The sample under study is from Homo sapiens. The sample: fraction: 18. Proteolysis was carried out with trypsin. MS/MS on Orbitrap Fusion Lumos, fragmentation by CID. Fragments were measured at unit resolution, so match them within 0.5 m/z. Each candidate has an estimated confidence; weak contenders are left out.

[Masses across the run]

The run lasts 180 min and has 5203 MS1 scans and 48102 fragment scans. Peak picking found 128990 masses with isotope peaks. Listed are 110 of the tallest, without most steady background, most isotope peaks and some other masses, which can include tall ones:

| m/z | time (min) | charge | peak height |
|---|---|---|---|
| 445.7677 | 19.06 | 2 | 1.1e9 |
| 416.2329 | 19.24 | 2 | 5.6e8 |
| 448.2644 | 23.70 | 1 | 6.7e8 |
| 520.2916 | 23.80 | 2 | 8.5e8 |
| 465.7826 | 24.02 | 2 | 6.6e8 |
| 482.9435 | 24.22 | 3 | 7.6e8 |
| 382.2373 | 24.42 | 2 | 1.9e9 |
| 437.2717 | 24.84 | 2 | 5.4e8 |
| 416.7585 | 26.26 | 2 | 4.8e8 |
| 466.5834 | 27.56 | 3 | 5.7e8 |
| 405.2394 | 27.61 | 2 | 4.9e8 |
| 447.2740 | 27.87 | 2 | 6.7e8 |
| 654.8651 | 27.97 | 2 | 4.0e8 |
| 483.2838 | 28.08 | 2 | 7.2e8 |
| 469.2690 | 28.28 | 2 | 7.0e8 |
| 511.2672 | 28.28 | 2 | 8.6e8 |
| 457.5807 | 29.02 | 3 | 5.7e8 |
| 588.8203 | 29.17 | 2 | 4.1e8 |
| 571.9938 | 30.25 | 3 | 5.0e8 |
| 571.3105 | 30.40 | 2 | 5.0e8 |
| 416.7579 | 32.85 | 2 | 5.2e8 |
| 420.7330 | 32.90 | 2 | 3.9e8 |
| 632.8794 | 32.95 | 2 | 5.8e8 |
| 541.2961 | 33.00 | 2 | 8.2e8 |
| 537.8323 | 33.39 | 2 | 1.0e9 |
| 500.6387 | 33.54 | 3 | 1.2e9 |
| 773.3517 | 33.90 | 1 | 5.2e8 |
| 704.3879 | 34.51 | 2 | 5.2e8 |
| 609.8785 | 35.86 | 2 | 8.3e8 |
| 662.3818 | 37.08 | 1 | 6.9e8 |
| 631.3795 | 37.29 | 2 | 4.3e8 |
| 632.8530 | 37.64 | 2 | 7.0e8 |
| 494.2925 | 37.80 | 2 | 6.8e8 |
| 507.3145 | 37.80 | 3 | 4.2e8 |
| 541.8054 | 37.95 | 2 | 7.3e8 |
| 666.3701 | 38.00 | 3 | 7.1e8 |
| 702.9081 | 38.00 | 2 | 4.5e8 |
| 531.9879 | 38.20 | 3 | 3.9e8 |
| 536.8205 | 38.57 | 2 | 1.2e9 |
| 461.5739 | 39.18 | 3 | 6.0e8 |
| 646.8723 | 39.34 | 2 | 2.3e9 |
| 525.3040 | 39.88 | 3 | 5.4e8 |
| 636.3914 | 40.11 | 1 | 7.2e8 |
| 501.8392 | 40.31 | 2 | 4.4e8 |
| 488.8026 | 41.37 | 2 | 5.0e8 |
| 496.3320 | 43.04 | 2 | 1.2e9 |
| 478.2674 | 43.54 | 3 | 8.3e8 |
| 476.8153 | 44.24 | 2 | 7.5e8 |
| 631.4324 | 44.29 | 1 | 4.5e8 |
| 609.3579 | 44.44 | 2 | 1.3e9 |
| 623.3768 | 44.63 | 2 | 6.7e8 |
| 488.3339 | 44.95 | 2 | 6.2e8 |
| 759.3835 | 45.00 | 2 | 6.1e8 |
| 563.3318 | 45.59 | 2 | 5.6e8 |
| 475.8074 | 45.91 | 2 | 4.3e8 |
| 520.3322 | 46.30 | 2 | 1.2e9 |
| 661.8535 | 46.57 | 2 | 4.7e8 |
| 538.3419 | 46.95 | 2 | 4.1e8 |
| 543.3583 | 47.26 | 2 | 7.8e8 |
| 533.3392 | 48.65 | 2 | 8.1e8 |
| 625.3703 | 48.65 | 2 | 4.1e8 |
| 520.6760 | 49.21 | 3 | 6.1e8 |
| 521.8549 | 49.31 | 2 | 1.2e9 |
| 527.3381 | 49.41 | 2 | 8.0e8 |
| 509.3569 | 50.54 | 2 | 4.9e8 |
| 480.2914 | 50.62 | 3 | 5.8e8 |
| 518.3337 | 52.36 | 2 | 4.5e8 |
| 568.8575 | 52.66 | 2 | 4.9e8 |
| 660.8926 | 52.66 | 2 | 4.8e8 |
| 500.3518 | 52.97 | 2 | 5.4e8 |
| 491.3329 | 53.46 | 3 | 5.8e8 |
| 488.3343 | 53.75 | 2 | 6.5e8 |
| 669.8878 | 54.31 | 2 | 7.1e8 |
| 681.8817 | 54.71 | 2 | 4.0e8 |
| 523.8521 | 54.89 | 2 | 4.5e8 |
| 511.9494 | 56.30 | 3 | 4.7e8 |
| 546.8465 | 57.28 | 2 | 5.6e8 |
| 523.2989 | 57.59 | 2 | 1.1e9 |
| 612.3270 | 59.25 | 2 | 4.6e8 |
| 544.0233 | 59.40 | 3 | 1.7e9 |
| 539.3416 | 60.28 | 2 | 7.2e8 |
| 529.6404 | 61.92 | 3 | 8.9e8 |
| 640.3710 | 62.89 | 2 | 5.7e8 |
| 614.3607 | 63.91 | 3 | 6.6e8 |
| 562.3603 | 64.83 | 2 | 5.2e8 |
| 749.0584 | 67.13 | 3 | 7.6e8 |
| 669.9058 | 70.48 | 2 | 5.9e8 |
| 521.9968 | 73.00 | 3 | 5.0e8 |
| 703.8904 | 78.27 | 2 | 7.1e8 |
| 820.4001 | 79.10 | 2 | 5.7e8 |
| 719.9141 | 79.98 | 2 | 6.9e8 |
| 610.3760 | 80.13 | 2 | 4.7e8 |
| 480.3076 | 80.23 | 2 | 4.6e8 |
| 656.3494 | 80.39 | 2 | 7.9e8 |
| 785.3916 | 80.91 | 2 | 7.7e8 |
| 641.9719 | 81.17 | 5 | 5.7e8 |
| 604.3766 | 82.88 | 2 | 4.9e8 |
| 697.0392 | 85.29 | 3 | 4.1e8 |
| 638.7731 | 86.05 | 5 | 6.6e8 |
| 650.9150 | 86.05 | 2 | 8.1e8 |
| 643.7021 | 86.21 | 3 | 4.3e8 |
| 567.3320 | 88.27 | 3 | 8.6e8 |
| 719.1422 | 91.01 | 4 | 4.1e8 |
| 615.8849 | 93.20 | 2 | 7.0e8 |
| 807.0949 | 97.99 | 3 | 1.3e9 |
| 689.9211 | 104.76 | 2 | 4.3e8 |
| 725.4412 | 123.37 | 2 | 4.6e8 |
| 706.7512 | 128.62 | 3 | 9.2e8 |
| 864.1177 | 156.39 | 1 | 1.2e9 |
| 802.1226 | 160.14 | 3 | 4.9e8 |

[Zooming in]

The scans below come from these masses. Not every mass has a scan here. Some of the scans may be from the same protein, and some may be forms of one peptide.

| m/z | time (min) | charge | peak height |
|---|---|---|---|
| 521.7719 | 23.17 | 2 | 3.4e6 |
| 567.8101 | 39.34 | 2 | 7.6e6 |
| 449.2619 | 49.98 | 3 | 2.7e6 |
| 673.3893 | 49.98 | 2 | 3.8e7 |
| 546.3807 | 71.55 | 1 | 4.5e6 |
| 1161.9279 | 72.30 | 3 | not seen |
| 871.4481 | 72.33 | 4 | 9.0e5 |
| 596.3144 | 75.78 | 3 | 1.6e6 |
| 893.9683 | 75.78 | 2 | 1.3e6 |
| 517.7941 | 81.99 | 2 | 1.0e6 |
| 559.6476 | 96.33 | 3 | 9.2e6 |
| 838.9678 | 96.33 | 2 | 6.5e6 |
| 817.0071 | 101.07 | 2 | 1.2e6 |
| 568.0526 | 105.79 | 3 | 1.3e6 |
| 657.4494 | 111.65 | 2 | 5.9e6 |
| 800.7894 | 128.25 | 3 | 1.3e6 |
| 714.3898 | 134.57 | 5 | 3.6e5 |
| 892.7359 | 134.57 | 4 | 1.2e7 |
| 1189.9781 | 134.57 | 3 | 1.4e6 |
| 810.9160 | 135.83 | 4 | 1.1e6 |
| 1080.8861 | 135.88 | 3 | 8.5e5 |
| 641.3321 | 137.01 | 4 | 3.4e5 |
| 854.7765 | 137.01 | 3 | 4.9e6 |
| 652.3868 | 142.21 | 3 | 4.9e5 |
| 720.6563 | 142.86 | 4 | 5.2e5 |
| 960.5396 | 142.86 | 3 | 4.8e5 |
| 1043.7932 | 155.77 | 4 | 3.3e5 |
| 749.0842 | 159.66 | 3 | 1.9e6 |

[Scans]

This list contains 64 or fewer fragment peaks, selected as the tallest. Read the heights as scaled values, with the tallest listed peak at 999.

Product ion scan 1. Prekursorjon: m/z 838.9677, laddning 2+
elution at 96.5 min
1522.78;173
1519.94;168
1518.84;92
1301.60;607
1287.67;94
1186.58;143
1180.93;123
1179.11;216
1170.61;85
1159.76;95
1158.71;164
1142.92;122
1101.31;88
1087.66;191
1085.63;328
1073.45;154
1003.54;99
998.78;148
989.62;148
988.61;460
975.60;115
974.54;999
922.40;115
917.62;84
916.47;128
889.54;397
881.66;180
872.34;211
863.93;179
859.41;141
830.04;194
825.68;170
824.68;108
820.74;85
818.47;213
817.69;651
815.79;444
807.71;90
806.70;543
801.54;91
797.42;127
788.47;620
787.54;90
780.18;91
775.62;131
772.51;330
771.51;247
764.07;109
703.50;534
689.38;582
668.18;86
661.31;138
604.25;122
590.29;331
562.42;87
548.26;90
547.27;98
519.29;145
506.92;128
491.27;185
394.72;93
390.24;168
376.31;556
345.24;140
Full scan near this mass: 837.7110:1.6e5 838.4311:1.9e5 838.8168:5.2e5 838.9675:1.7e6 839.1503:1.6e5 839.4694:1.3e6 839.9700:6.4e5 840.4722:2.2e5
Matched peaks:
376.31 y1 +K(+229.16)
703.50 y4 +VLD
818.47 y5 +D
889.54 y6 +A
988.61 y7 +V
1087.66 y8 +V
1158.71 y9 +A
1287.67 y10 +E
390.24 b1 +(+229.16)-C(+57.02)
519.29 b2 +E
590.29 b3 +A
689.38 b4 +V
788.47 b5 +V
859.41 b6 +A
974.54 b7 +D
1073.45 b8 +V
1186.58 b9 +L
1301.60 b10 +D
562.42 a3
661.31 a4
491.27 a2 or y2
830.04 parent-H2O^2+
975.60 b7 isotope
989.62 y7 isotope
1159.76 y9 isotope
Peptide matches:
#1 (+229.16)-C(+57.02)EAVVADVLDK(+229.16), probability 99%

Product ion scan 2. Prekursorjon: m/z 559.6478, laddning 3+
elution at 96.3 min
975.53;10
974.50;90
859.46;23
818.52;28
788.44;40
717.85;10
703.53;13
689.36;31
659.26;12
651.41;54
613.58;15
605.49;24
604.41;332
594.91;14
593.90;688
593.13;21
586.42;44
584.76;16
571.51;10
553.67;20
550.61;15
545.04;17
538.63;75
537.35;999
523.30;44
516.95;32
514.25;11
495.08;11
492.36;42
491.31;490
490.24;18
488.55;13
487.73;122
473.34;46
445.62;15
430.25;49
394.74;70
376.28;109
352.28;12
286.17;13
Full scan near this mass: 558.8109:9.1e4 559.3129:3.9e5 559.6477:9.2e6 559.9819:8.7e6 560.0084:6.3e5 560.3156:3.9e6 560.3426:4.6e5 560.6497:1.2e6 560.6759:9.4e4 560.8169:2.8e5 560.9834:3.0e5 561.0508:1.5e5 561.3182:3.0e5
Same neutral mass as scan 1, in a different charge state and at about the same time. Recurring here: that scan's b4, b5, b6, b7, y1 and y5.
Matched peaks:
376.28 y1 +K(+229.16)
491.31 y2 +D
604.41 y3 +L
818.52 y5 +DV
689.36 b4
788.44 b5 +V
394.74 b5^2+
859.46 b6 +A
430.25 b6^2+
974.50 b7 +D
487.73 b7^2+
537.35 b8^2+ +V
593.90 b9^2+ +L
651.41 b10^2+ +D
473.34 y2-H2O
586.42 y3-H2O
492.36 y2 isotope
605.49 y3 isotope
975.53 b7 isotope
Peptide matches:
#1 (+229.16)-C(+57.02)EAVVADVLDK(+229.16), probability 99%

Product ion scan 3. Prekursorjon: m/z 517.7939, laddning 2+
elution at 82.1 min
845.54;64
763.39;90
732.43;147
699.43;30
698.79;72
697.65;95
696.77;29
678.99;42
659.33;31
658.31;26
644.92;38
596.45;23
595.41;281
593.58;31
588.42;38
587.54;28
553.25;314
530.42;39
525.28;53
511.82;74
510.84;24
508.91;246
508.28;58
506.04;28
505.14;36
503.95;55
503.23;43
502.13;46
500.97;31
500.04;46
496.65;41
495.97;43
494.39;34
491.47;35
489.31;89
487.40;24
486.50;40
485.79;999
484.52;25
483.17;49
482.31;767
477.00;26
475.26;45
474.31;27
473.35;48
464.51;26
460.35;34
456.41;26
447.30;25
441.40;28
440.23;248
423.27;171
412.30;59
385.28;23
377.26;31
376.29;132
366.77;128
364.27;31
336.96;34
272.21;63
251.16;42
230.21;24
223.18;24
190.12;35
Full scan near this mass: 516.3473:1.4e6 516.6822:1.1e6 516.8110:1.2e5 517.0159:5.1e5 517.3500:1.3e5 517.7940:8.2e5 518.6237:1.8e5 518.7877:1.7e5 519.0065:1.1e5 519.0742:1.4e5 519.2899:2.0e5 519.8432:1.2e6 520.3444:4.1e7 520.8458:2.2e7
Matched peaks:
272.21 y2 +PR
385.28 y3 +L
482.31 y4 +P
595.41 y5 +L
732.43 y6 +H
366.77 y6^2+
845.54 y7 +L
423.27 y7^2+
190.12 b1 +(+42.01)-M(+15.99)
440.23 b3 +LH
553.25 b4 +L
763.39 b6 +PL
412.30 a3
508.91 parent-H2O^2+
441.40 b3 isotope
483.17 y4 isotope
596.45 y5 isotope
Peptide matches:
#1 (+42.01)-M(+15.99)LHLPLPR, probability 99%

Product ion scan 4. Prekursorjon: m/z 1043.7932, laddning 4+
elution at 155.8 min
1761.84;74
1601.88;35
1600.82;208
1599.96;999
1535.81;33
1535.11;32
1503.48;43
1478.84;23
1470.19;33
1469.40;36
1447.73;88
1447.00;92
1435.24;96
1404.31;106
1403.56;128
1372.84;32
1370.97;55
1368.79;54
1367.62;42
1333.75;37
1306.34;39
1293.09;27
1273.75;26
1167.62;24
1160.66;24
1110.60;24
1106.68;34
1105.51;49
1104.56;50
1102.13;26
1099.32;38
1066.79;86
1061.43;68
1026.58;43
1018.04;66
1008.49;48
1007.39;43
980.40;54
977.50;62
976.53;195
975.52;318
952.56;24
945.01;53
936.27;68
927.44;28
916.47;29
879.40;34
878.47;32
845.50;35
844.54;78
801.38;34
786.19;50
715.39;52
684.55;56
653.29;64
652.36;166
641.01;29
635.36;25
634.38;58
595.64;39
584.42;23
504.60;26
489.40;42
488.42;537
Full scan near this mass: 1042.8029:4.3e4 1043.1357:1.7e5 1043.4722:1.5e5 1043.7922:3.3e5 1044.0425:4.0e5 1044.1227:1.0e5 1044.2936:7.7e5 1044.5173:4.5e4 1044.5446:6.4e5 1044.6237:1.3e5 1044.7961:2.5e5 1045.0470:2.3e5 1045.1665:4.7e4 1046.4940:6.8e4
Matched peaks:
652.36 y6
878.47 y8 +PE
975.52 y9 +P
488.42 y9^2+
1104.56 y10 +E
1403.56 y25^2+
1447.00 y26^2+ +S
1503.48 y27^2+ +L
844.54 b5
1167.62 b7 +YC(+57.02)
1367.62 b9 +LS
1447.73 b10-NH3
653.29 y6 isotope
845.50 b5 isotope
976.53 y9 isotope
Peptide matches:
#1 (+229.16)-YQLPIYC(+57.02)LSPPVNLLLEHTEEESLEPPEPPPSVR, probability 90%

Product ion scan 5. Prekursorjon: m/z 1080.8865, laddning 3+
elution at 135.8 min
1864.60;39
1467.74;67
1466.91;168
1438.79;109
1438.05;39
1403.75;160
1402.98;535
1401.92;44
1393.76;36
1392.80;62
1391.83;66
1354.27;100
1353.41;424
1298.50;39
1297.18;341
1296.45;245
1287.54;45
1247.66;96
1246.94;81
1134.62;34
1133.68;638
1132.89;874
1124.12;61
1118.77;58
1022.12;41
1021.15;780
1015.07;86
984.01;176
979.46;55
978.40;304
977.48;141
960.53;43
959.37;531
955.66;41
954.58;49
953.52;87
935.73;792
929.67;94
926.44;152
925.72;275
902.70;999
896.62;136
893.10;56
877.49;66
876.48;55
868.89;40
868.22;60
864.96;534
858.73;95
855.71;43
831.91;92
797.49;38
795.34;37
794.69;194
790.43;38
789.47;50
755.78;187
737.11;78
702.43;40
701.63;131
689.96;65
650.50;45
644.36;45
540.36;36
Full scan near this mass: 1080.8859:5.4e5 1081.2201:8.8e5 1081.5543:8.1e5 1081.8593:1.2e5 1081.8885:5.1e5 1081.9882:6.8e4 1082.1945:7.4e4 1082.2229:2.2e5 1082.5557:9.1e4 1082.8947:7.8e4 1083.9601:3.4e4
Matched peaks:
650.50 y6
977.48 y9 +PMV
1391.83 y11 +GK(+229.16)
978.40 y16^2+
789.47 b5
876.48 b6 +S
701.63 b11^2+
737.11 b12^2+ +A
794.69 b13^2+ +D
868.22 b14^2+ +F
925.72 b15^2+ +D
1132.89 b17^2+ +GK(+229.16)
755.78 b17^3+
1246.94 b19^2+ +PM
1296.45 b20^2+ +V
1438.05 b23^2+ +LVA
1392.80 y11 isotope
Peptide matches:
#1 (+229.16)-FGAFHSPALEDADFDGK(+229.16)PMVLVAGQY, probability 99%

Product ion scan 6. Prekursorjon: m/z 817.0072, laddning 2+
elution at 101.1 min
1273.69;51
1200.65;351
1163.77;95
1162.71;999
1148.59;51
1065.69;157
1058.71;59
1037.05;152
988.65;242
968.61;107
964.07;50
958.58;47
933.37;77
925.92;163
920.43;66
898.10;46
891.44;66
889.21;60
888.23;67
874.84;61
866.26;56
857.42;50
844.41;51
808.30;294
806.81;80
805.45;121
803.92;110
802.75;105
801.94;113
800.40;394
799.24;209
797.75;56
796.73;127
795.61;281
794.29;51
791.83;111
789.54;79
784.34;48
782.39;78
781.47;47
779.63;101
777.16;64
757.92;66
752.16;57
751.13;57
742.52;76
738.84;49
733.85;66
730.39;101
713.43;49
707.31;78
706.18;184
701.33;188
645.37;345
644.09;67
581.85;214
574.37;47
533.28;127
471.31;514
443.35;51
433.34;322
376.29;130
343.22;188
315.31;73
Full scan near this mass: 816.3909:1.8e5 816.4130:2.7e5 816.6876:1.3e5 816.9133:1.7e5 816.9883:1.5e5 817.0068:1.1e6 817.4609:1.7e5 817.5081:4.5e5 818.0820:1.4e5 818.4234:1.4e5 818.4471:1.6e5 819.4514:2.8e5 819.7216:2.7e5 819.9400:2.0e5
Matched peaks:
376.29 y1 +K(+229.16)
433.34 y2 +G
645.37 y4 +PD
968.61 y7 +PLL
1065.69 y8 +P
533.28 y8^2+
1162.71 y9 +P
581.85 y9^2+
343.22 b1 +(+229.16)-L
471.31 b2 +Q
988.65 b7
1200.65 b9 +PD
1273.69 y10-NH3
315.31 a1
443.35 a2
808.30 parent-H2O^2+
1163.77 y9 isotope
Peptide matches:
#1 (+229.16)-LQPPPLLPDGK(+229.16), probability 99%

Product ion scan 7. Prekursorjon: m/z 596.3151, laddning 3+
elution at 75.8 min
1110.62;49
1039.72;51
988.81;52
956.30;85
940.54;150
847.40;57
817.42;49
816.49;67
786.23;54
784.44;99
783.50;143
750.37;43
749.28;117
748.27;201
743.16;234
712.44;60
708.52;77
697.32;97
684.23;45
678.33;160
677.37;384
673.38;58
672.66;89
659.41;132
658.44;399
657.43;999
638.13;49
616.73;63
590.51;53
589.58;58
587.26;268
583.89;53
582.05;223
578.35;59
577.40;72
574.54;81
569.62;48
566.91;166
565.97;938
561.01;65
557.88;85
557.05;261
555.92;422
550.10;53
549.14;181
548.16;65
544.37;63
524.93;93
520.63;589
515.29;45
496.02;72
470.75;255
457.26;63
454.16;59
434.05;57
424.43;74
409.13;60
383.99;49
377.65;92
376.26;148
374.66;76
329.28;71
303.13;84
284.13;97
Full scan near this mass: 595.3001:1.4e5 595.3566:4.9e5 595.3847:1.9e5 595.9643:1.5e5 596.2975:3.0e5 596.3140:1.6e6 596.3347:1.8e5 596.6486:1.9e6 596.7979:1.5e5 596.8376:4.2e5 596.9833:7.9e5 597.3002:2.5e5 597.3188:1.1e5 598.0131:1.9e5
Matched peaks:
303.13 y2 +QR
549.14 y4 +DM
677.37 y5 +Q
748.27 y6 +A
847.40 y7 +V
424.43 y7^2+
565.97 y10^2+ +PGE
329.28 b1 +(+229.16)-V
544.37 b4 +TGG
657.43 b5 +I
940.54 b8 +PGE
470.75 b8^2+
1039.72 b9 +V
520.63 b9^2+
1110.62 b10 +A
555.92 b10^2+
743.16 b13^2+ +QDM
550.10 y4 isotope
658.44 b5 isotope
678.33 y5 isotope
749.28 y6 isotope
Peptide matches:
#1 (+229.16)-VTGGIPGEVAQDMQR, probability 99%

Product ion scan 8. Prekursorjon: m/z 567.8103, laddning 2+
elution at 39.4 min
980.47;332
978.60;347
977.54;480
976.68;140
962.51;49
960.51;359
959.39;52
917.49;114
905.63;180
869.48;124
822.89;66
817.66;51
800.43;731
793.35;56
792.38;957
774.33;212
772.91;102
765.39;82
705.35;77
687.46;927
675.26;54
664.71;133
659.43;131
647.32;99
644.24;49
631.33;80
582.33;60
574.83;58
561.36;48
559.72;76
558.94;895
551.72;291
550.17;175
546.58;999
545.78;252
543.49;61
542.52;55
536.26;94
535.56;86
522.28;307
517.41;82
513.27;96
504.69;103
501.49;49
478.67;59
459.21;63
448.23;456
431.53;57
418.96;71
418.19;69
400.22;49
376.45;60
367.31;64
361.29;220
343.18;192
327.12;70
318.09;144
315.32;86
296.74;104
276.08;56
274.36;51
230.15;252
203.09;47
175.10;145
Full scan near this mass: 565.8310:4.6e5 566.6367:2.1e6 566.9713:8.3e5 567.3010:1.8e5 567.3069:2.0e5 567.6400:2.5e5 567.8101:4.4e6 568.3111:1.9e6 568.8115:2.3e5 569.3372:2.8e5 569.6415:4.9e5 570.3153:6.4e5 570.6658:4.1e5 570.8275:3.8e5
Matched peaks:
175.10 y1 +R
448.23 y3 +IC(+57.02)
705.35 y5 +QE
792.38 y6 +S
343.18 b1 +(+229.16)-L
687.46 b4 +SQE
800.43 b5 +I
960.51 b6 +C(+57.02)
318.09 y2-NH3
774.33 y6-H2O
315.32 a1
659.43 a4
558.94 parent-H2O^2+
793.35 y6 isotope
Peptide matches:
#1 (+229.16)-LSQEIC(+57.02)R, probability 95%

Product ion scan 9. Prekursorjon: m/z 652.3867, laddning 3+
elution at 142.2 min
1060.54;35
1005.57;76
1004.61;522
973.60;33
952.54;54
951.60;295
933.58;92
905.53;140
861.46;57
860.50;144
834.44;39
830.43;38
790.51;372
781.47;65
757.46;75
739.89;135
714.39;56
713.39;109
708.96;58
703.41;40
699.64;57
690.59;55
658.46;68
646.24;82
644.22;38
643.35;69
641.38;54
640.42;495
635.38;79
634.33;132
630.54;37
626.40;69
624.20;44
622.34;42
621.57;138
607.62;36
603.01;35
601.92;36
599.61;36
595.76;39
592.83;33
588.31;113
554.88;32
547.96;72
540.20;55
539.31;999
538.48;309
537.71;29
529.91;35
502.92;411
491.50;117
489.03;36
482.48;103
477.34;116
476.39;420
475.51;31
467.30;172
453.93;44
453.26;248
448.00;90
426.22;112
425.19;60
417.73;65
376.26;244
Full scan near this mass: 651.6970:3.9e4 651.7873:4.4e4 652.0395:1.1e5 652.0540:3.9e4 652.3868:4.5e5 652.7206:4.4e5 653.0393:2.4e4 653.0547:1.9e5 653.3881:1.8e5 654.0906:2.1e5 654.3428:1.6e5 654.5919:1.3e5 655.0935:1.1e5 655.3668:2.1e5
Matched peaks:
376.26 y1 +K(+229.16)
477.34 y2 +T
640.42 y3 +Y
951.60 y6 +PTI
476.39 y6^2+
703.41 b4
834.44 b5 +M
905.53 b6 +A
453.26 b6^2+
1004.61 b7 +V
502.92 b7^2+
601.92 b9^2+ +PT
658.46 b10^2+ +I
739.89 b11^2+ +Y
790.51 b12^2+ +T
933.58 y6-H2O
467.30 y6-H2O^2+
538.48 b3-H2O
539.31 b3-NH3
540.20 b3-NH3 isotope
641.38 y3 isotope
952.54 y6 isotope
1005.57 b7 isotope
Peptide matches:
#1 (+229.16)-INVFMAVPTIYTK(+229.16), probability 99%

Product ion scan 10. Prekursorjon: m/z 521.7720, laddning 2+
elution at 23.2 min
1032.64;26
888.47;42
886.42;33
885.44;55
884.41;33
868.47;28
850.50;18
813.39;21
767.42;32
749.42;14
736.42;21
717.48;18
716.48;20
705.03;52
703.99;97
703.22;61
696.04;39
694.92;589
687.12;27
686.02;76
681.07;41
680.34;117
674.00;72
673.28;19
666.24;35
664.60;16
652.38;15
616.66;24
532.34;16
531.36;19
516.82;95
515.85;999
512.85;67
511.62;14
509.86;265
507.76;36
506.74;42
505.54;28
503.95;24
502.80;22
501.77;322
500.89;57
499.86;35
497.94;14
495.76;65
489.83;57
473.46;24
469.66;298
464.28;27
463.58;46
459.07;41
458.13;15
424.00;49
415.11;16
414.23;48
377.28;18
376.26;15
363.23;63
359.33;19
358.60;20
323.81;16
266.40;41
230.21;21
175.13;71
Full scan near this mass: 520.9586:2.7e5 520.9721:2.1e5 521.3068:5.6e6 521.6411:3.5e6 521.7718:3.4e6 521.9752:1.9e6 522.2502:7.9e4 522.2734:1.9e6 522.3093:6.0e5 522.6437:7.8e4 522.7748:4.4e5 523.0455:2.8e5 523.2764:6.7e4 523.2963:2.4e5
Matched peaks:
175.13 y1 +R
363.23 y3 +ST
666.24 y6 +SSE
464.28 b2 +(+229.16)-FS
680.34 b4 +SE
767.42 b5 +S
868.47 b6 +T
512.85 parent-H2O^2+
Peptide matches:
#1 (+229.16)-FSSESTR, probability 90%

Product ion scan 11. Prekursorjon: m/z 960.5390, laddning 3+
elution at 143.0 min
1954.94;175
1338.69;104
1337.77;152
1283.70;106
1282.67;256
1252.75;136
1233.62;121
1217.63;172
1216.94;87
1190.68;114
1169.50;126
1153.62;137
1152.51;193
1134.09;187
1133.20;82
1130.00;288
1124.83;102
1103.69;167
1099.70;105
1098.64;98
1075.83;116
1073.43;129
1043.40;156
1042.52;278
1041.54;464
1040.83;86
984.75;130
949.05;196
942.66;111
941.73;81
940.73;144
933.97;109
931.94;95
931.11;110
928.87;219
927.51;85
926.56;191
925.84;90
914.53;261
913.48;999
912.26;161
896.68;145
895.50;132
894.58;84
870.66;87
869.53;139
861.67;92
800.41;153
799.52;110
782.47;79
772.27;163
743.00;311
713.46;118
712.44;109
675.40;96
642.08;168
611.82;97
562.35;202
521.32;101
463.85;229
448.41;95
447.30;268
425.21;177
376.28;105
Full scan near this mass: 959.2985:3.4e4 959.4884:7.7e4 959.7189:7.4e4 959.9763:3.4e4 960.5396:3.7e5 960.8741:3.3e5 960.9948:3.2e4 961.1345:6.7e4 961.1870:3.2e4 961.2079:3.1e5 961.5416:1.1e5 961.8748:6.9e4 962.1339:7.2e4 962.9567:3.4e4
Matched peaks:
376.28 y1 +K(+229.16)
447.30 y2 +A
562.35 y3 +D
675.40 y4 +L
869.53 y6 +GH
926.56 y7 +G
463.85 y7^2+
1041.54 y8 +N(+0.98)
521.32 y8^2+
1169.50 y9 +Q
1282.67 y10 +I
642.08 y10^2+
772.27 y12^2+ +FI
1040.83 y17^2+
713.46 b5
800.41 b6 +S
913.48 b7 +L
1337.77 b11
743.00 b12^2+ +F
799.52 b13^2+ +I
1217.63 b21^2+
1252.75 b22^2+ +A
782.47 b6-H2O
895.50 b7-H2O
448.41 y2 isotope
870.66 y6 isotope
914.53 b7 isotope
927.51 y7 isotope
1042.52 y8 isotope
1283.70 y10 isotope
1338.69 b11 isotope
Peptide matches:
#1 (+229.16)-VANQASLPLVDFIIQN(+0.98)GGHLDAK(+229.16), probability 98%

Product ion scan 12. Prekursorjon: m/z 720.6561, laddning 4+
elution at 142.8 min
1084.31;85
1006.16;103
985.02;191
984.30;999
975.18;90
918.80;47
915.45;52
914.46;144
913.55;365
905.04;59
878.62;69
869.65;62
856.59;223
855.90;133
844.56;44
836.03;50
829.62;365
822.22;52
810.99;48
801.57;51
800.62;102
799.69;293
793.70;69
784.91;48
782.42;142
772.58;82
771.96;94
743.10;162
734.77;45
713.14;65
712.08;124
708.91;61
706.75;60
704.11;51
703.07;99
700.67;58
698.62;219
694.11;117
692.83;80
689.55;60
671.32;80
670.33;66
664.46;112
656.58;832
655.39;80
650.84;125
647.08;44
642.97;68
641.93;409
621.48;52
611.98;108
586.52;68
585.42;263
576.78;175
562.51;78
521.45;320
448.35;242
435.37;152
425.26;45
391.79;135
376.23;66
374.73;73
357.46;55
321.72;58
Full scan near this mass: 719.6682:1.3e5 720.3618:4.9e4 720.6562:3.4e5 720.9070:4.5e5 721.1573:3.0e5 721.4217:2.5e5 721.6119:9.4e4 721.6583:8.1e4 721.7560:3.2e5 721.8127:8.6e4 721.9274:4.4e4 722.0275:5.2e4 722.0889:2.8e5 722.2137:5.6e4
Same neutral mass as scan 11, at another charge and at about the same time. The peaks in common include that scan's b7, b12^2+, b13^2+, y1, y6, y8^2+, y10^2+ and y12^2+.
Matched peaks:
376.23 y1 +K(+229.16)
869.65 y6
435.37 y6^2+
521.45 y8^2+ +N(+0.98)G
585.42 y9^2+ +Q
641.93 y10^2+ +I
698.62 y11^2+ +I
771.96 y12^2+ +F
829.62 y13^2+ +D
984.30 y16^2+ +PLV
656.58 y16^3+
694.11 y17^3+ +L
1084.31 y18^2+ +S
913.55 b7
611.98 b10^2+ +PLV
743.10 b12^2+ +DF
799.69 b13^2+ +I
855.90 b14^2+ +I
1006.16 b17^2+ +QN(+0.98)G
975.18 y16-H2O^2+
782.42 b6-H2O
914.46 b7 isotope
Peptide matches:
#1 (+229.16)-VANQASLPLVDFIIQN(+0.98)GGHLDAK(+229.16), probability 85%

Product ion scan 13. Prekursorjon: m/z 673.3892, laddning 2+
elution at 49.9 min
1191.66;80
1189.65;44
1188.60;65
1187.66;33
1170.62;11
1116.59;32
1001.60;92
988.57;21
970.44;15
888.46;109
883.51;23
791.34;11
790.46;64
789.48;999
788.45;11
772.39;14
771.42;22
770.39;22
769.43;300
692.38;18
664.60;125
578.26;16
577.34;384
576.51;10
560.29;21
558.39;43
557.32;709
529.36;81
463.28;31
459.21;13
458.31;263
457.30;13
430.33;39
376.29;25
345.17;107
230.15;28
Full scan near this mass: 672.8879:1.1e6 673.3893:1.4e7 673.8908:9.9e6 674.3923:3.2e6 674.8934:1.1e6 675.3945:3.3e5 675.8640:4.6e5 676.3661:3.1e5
Matched peaks:
376.29 y1 +K(+229.16)
463.28 y2 +S
577.34 y3 +N
789.48 y5 +PD
888.46 y6 +V
1001.60 y7 +L
345.17 b1 +(+229.16)-D
458.31 b2 +L
557.32 b3 +V
769.43 b5 +PD
883.51 b6 +N
970.44 b7 +S
560.29 y3-NH3
771.42 y5-H2O
430.33 a2
529.36 a3
664.60 parent-H2O^2+
459.21 b2 isotope
558.39 b3 isotope
578.26 y3 isotope
770.39 b5 isotope
790.46 y5 isotope
Peptide matches:
#1 (+229.16)-DLVPDNSK(+229.16), probability 99%

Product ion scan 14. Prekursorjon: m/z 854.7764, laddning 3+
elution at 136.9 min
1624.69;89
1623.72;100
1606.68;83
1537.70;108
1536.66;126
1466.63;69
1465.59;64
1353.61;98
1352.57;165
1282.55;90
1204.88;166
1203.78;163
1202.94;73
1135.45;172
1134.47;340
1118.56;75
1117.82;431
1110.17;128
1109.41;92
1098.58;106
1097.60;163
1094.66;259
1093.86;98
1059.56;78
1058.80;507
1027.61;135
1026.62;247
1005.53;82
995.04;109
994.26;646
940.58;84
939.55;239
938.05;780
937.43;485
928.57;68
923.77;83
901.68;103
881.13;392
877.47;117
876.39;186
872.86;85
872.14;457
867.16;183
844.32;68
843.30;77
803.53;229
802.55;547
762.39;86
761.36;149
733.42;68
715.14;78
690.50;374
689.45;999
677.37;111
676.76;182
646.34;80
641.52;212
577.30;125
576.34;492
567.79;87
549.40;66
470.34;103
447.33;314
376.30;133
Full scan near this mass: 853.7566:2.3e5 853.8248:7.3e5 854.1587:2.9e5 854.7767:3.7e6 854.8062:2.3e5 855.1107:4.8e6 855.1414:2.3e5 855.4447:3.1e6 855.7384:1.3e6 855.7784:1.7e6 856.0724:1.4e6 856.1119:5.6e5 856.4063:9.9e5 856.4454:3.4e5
Matched peaks:
376.30 y1 +K(+229.16)
447.33 y2 +A
576.34 y3 +E
689.45 y4 +I
802.55 y5 +L
939.55 y6 +H
470.34 y6^2+
1026.62 y7 +S
1097.60 y8 +A
549.40 y8^2+
715.14 y11^2+ +FAL
901.68 y14^2+ +DEE
1109.41 y18^2+
646.34 b4
761.36 b5 +D
876.39 b6 +D
1005.53 b7 +E
1134.47 b8 +E
567.79 b8^2+
1352.57 b10 +FA
676.76 b10^2+
1465.59 b11 +L
1536.66 b12 +A
1623.72 b13 +S
881.13 b14^2+ +H
937.43 b15^2+ +L
994.26 b16^2+ +I
1058.80 b17^2+ +E
1093.86 b18^2+ +A
872.14 b14-H2O^2+
928.57 b15-H2O^2+
641.52 y10^2+ or b9^2+
577.30 y3 isotope
690.50 y4 isotope
762.39 b5 isotope
803.53 y5 isotope
877.47 b6 isotope
940.58 y6 isotope
1027.61 y7 isotope
1098.58 y8 isotope
1135.45 b8 isotope
1353.61 b10 isotope
1466.63 b11 isotope
1537.70 b12 isotope
1624.69 b13 isotope
Peptide matches:
#1 (+229.16)-DGMLDDEEFALASHLIEAK(+229.16), probability 99%

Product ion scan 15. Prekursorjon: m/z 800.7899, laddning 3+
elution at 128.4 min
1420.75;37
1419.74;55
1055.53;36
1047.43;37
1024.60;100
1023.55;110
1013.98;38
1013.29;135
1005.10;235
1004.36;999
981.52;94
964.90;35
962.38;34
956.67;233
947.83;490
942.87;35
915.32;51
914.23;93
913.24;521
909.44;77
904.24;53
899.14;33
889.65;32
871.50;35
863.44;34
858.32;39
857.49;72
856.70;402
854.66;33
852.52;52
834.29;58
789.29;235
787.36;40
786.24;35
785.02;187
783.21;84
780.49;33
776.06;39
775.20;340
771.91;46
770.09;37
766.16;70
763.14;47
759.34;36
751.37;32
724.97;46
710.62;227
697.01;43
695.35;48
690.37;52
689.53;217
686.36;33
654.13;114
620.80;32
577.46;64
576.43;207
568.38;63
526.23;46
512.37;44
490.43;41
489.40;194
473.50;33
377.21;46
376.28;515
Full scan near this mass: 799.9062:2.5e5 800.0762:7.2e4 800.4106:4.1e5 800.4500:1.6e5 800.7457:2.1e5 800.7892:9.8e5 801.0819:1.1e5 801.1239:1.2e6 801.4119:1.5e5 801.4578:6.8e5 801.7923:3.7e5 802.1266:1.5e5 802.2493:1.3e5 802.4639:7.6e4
Matched peaks:
376.28 y1 +K(+229.16)
489.40 y2 +I
576.43 y3 +S
852.52 y5 +YL
981.52 y6 +E
568.38 b4
909.44 b7 +NLN
1023.55 b8 +N
654.13 b11^2+ +PEG
1419.74 b12 +L
710.62 b12^2+
775.20 b13^2+ +E
856.70 b14^2+ +Y
913.24 b15^2+ +L
956.67 b16^2+ +S
1013.29 b17^2+ +I
947.83 b16-H2O^2+
1004.36 b17-H2O^2+
689.53 y4 or y10^2+
377.21 y1 isotope
490.43 y2 isotope
577.46 y3 isotope
1420.75 b12 isotope
Peptide matches:
#1 (+229.16)-GPLANLNNPEGLEYLSIK(+229.16), probability 99%

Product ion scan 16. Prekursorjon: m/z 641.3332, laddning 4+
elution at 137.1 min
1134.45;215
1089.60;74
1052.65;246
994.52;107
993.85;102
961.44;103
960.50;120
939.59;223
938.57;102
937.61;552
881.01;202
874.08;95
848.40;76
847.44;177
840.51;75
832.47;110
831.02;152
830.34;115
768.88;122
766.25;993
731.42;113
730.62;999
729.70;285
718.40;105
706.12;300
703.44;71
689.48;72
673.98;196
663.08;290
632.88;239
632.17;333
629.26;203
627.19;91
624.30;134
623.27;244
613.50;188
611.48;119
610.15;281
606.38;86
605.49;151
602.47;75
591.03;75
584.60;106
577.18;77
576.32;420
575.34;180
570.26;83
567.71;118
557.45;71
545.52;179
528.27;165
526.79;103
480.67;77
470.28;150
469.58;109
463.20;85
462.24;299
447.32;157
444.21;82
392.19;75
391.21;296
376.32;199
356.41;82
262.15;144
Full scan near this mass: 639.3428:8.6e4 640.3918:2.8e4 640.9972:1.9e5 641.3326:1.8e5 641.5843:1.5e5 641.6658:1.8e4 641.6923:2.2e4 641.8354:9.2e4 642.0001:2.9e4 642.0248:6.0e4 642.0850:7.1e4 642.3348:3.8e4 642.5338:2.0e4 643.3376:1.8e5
Same neutral mass as scan 14, in a different charge state and at about the same time. Recurring here: scan 14's b14^2+, b15^2+, b16^2+, y1, y2, y3, y4 and y6.
Matched peaks:
376.32 y1 +K(+229.16)
447.32 y2 +A
576.32 y3 +E
689.48 y4 +I
939.59 y6 +HL
1134.45 b8
768.88 b12^2+
881.01 b14^2+ +SH
937.61 b15^2+ +L
993.85 b16^2+ +I
632.17 b9-H2O^2+
577.18 y3 isotope
Peptide matches:
#1 (+229.16)-DGMLDDEEFALASHLIEAK(+229.16), probability 90%

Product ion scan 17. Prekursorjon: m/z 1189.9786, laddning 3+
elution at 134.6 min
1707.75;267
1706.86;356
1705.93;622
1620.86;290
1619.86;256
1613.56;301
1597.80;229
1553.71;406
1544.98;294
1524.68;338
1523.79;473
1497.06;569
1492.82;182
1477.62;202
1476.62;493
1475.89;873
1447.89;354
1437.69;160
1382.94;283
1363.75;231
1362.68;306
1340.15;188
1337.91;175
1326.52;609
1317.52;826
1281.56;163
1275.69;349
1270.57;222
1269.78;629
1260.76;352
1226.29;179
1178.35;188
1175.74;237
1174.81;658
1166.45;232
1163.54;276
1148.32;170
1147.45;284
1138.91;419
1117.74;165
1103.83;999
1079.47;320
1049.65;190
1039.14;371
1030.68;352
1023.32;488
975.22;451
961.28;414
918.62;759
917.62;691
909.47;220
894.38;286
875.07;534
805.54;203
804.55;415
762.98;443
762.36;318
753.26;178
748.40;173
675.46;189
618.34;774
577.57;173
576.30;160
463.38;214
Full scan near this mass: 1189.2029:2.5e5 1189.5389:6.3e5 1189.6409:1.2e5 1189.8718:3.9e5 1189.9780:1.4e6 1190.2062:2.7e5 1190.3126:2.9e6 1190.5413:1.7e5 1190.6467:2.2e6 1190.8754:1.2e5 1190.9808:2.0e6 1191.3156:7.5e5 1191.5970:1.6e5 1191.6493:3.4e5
Matched peaks:
463.38 y2 +SK(+229.16)
576.30 y3 +L
675.46 y4 +V
804.55 y5 +E
917.62 y6 +I
1030.68 y7 +I
1117.74 y8 +S
1174.81 y9 +G
1275.69 y10 +T
1619.86 y13 +QES
1023.32 y17^2+
1337.91 y21^2+
1475.89 y23^2+ +FE
1613.56 y25^2+ +C(+57.02)D
618.34 b3 +(+229.16)-IC(+57.02)D
894.38 b5 +FE
1079.47 b7 +NA
1166.45 b8 +S
1523.79 b9 +K(+229.16)
762.36 b9^2+
1620.86 b10 +P
875.07 b11^2+ +Q
918.62 b12^2+ +S
975.22 b13^2+ +I
1039.14 b14^2+ +Q
1103.83 b15^2+ +E
1147.45 b16^2+ +S
1226.29 b18^2+ +TG
1269.78 b19^2+ +S
1326.52 b20^2+ +I
1382.94 b21^2+ +I
1497.06 b23^2+ +EV
1553.71 b24^2+ +L
748.40 b4-NH3
1260.76 b19-H2O^2+
805.54 y5 isotope
1175.74 y9 isotope
1524.68 b9 isotope
Peptide matches:
#1 (+229.16)-IC(+57.02)DFENASK(+229.16)PQSIQESTGSIIEVLSK(+229.16), probability 99%

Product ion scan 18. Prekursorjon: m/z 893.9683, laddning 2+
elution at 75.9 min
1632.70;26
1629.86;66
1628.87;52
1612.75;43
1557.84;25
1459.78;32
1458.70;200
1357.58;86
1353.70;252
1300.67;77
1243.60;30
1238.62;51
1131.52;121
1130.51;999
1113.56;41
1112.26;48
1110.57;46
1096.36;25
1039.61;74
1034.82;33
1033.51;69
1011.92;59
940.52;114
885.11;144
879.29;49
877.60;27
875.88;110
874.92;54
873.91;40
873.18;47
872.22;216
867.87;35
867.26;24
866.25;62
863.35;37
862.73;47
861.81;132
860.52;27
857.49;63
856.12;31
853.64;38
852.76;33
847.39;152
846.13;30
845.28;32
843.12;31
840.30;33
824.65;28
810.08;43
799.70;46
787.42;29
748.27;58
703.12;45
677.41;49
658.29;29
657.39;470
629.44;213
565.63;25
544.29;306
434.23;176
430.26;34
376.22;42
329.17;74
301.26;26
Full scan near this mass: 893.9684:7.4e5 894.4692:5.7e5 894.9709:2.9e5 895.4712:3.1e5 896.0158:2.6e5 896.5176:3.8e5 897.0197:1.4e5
The same neutral mass as scan 7, in a different charge state and at about the same time. The peaks in common include scan 7's b4, b5, b8, b9, b10, y5, y6 and y7.
Matched peaks:
434.23 y3 +MQR
677.41 y5 +QD
748.27 y6 +A
847.39 y7 +V
1033.51 y9 +GE
1130.51 y10 +P
1243.60 y11 +I
1300.67 y12 +G
1357.58 y13 +G
1458.70 y14 +T
329.17 b1 +(+229.16)-V
430.26 b2 +T
544.29 b4 +GG
657.39 b5 +I
940.52 b8 +PGE
1039.61 b9 +V
1110.57 b10 +A
1238.62 b11 +Q
1353.70 b12 +D
1612.75 b14 +MQ
1113.56 y10-NH3
301.26 a1
629.44 a5
885.11 parent-H2O^2+
658.29 b5 isotope
1131.52 y10 isotope
1459.78 y14 isotope
Peptide matches:
#1 (+229.16)-VTGGIPGEVAQDMQR, probability 99%

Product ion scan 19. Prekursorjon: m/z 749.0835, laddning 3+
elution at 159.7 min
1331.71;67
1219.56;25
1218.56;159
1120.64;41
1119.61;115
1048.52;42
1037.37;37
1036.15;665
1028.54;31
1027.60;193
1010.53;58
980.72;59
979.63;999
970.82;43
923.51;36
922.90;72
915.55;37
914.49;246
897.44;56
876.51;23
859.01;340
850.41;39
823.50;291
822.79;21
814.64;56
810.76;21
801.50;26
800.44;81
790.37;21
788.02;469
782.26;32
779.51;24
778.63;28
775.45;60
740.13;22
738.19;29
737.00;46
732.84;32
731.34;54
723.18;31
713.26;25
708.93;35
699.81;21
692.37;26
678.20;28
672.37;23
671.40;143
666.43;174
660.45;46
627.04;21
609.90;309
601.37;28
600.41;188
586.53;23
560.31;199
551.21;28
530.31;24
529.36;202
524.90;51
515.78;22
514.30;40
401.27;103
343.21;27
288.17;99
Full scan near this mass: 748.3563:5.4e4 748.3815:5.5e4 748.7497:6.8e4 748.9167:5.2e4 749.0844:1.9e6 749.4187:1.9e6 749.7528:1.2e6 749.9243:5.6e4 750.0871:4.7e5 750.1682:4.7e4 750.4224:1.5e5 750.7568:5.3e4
Matched peaks:
288.17 y2 +LR
401.27 y3 +I
529.36 y4 +Q
600.41 y5 +A
671.40 y6 +A
800.44 y7 +E
914.49 y8 +N
1027.60 y9 +L
514.30 y9^2+
343.21 b1 +(+229.16)-I
660.45 b4 +LGF
775.45 b5 +D
876.51 b6 +T
1048.52 b8 +GD
1119.61 b9 +A
560.31 b9^2+
1218.56 b10 +V
609.90 b10^2+
1331.71 b11 +L
666.43 b11^2+
788.02 b13^2+ +NE
823.50 b14^2+ +A
859.01 b15^2+ +A
979.63 b17^2+ +QI
1036.15 b18^2+ +L
897.44 y8-NH3
1010.53 y9-NH3
530.31 y4 isotope
601.37 y5 isotope
672.37 y6 isotope
801.50 y7 isotope
1028.54 y9 isotope
1120.64 b9 isotope
1219.56 b10 isotope
Peptide matches:
#1 (+229.16)-ILGFDTGDAVLNEAAQILR, probability 99%

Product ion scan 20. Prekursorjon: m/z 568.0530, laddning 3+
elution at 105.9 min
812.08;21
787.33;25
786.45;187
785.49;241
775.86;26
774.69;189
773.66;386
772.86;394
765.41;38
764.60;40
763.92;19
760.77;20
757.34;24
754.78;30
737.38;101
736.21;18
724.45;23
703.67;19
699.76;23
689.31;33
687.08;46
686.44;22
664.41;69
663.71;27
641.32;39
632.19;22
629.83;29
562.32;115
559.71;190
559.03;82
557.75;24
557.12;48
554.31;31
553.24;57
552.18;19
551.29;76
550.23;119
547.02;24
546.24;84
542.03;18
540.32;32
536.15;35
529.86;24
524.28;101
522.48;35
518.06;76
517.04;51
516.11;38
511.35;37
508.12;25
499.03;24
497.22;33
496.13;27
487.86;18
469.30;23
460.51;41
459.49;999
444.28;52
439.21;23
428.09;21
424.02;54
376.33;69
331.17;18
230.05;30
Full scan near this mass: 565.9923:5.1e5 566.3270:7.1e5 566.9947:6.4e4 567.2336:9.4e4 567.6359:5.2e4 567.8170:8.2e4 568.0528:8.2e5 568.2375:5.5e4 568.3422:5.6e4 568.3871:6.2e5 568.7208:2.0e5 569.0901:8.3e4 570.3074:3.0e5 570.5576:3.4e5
Matched peaks:
376.33 y1 +K(+229.16)
459.49 y4^2+ +ALK(+229.16)
331.17 b1 +(+229.16)-T
444.28 b2 +L
785.49 b5 +ILD
562.32 parent-H2O^3+
Peptide matches:
#1 (+229.16)-TLILDALK(+229.16)K(+229.16), probability 99%

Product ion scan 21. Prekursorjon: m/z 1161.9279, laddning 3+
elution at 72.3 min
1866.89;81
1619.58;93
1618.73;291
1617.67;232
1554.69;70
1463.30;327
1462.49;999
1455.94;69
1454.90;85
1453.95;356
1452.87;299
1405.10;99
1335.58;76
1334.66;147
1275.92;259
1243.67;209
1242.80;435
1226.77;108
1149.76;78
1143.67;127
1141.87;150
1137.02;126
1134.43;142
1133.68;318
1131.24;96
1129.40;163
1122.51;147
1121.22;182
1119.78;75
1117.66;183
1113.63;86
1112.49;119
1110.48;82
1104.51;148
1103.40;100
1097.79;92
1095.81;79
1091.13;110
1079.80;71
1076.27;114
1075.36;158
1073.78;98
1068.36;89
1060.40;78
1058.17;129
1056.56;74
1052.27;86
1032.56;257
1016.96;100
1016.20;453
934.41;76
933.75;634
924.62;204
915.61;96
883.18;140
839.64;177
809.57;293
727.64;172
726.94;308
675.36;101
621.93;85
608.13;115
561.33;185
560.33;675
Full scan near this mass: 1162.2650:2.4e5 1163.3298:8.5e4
Matched peaks:
560.33 y3 +PSK(+229.16)
1334.66 y10
1617.67 y13 +PGE
809.57 y13^2+
1016.20 y17^2+
1121.22 y19^2+ +PL
1032.56 b5
1242.80 b7 +PI
621.93 b7^2+
1452.87 b9 +PL
726.94 b9^2+
839.64 b11^2+ +PQ
883.18 b12^2+ +S
933.75 b13^2+ +T
1075.36 b16^2+ +PGE
1275.92 b20^2+
1462.49 b23^2+ +EED
1554.69 b25^2+ +PS
924.62 b13-H2O^2+
675.36 y4 or b4
1405.10 y22^2+ or b22^2+
561.33 y3 isotope
1243.67 b7 isotope
1335.58 y10 isotope
1618.73 y13 isotope
Peptide matches:
#1 (+229.16)-EQSTK(+229.16)PIPLPQSTPGEGDNDEEDPSK(+229.16) at M+1, probability 70%
#2 (+229.16)-EQSTK(+229.16)PIPLPQSTPGEGDN(+0.98)DEEDPSK(+229.16), probability 25%
#3 (+229.16)-EQSTK(+229.16)PIPLPQ(+0.98)STPGEGDNDEEDPSK(+229.16), probability 5%
Either deamidation, or the instrument picked a heavier isotope.

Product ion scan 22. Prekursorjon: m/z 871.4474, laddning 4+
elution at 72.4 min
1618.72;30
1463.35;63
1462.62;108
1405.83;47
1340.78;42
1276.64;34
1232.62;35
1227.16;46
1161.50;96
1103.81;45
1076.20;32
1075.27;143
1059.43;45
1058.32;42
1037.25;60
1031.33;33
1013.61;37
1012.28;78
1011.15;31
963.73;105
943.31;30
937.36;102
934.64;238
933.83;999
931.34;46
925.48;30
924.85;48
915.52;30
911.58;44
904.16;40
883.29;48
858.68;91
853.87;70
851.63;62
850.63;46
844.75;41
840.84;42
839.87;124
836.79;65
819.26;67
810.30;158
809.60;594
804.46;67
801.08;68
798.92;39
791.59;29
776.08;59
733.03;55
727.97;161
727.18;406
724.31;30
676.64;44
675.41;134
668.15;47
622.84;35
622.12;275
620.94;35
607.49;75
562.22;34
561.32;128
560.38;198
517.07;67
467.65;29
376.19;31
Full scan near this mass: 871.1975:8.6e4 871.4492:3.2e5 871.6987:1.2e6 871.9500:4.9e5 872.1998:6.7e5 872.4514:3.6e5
Matched peaks:
376.19 y1 +K(+229.16)
560.38 y3 +PS
804.46 y5 +ED
809.60 y13^2+
622.12 b7^2+
727.18 b9^2+ +PL
839.87 b11^2+ +PQ
933.83 b13^2+ +ST
1075.27 b16^2+ +PGE
1103.81 b17^2+ +G
1161.50 b18^2+ +D
1462.62 b23^2+
915.52 y6-H2O
675.41 y4 or b4
Peptide matches:
#1 (+229.16)-EQSTK(+229.16)PIPLPQSTPGEGDNDEEDPSK(+229.16), probability 99%

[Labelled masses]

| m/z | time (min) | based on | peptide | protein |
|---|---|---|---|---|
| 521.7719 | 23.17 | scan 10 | (+229.16)-FSSESTR | ASAP3 |
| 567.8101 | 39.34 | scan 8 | (+229.16)-LSQEIC(+57.02)R | ACSF3 |
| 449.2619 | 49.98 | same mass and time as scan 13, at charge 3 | (+229.16)-DLVPDNSK(+229.16) | RTRAF |
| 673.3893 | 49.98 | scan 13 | (+229.16)-DLVPDNSK(+229.16) | RTRAF |
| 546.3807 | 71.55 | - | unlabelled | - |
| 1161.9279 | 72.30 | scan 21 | (+229.16)-EQSTK(+229.16)PIPLPQSTPGEGDNDEEDPSK(+229.16) at M+1 (uncertain) | ARHGEF12 |
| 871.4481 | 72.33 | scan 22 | (+229.16)-EQSTK(+229.16)PIPLPQSTPGEGDNDEEDPSK(+229.16) | ARHGEF12 |
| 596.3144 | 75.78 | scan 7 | (+229.16)-VTGGIPGEVAQDMQR | ASAP3 |
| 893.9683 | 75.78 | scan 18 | (+229.16)-VTGGIPGEVAQDMQR | ASAP3 |
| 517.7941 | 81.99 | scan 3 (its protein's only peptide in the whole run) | (+42.01)-M(+15.99)LHLPLPR | NAV1 (rests on one peptide) |
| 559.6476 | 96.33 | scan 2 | (+229.16)-C(+57.02)EAVVADVLDK(+229.16) | HSD17B4 |
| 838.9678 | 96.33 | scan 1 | (+229.16)-C(+57.02)EAVVADVLDK(+229.16) | HSD17B4 |
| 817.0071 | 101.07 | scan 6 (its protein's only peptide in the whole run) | (+229.16)-LQPPPLLPDGK(+229.16) | CCDC9B (rests on one peptide) |
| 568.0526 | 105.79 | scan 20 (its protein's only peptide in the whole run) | (+229.16)-TLILDALK(+229.16)K(+229.16) | HES1 (rests on one peptide) |
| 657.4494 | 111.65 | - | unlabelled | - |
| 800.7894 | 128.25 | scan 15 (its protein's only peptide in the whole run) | (+229.16)-GPLANLNNPEGLEYLSIK(+229.16) | SLC10A7 (rests on one peptide) |
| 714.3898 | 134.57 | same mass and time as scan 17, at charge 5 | (+229.16)-IC(+57.02)DFENASK(+229.16)PQSIQESTGSIIEVLSK(+229.16) | HSD17B4 |
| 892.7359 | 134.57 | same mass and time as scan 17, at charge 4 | (+229.16)-IC(+57.02)DFENASK(+229.16)PQSIQESTGSIIEVLSK(+229.16) | HSD17B4 |
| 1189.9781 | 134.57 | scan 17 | (+229.16)-IC(+57.02)DFENASK(+229.16)PQSIQESTGSIIEVLSK(+229.16) | HSD17B4 |
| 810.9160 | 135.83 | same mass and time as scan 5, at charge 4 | (+229.16)-FGAFHSPALEDADFDGK(+229.16)PMVLVAGQY | EHD2 |
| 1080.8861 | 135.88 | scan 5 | (+229.16)-FGAFHSPALEDADFDGK(+229.16)PMVLVAGQY | EHD2 |
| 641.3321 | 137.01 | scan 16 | (+229.16)-DGMLDDEEFALASHLIEAK(+229.16) | EHD2 |
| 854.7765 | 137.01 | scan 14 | (+229.16)-DGMLDDEEFALASHLIEAK(+229.16) | EHD2 |
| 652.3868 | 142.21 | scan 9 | (+229.16)-INVFMAVPTIYTK(+229.16) | ACSF3 |
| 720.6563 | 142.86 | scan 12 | (+229.16)-VANQASLPLVDFIIQN(+0.98)GGHLDAK(+229.16) | ASAP3 |
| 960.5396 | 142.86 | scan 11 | (+229.16)-VANQASLPLVDFIIQN(+0.98)GGHLDAK(+229.16) | ASAP3 |
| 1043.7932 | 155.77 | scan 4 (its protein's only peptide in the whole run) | (+229.16)-YQLPIYC(+57.02)LSPPVNLLLEHTEEESLEPPEPPPSVR | UBTD1 (rests on one peptide) |
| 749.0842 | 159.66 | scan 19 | (+229.16)-ILGFDTGDAVLNEAAQILR | RTRAF |

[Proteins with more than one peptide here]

- Scans 1, 2 and 17: 2 peptides of Peroxisomal multifunctional enzyme type 2 (HSD17B4, P51659). These scans cover residues 276-301 and 425-435 of its 736 residues.
- Scans 5, 14 and 16: 2 peptides of EH domain-containing protein 2 (EHD2, Q9NZN4). These scans cover residues 42-67 and 498-516 of its 543 residues.
- Scans 7, 10, 11, 12 and 18: 3 peptides of Arf-GAP with SH3 domain, ANK repeat and PH domain-containing protein 3 (ASAP3, Q8TDY4). These scans cover residues 170-184, 596-618 and 848-854 of its 903 residues.
- Scans 8 and 9: 2 peptides of Malonate--CoA ligase ACSF3, mitochondrial (ACSF3, Q4G176). These scans cover residues 78-84 and 287-299 of its 576 residues.
- Scans 13 and 19: 2 peptides of RNA transcription, translation and transport factor protein (RTRAF, Q9Y224). These scans cover residues 101-108 and 187-205 of its 244 residues.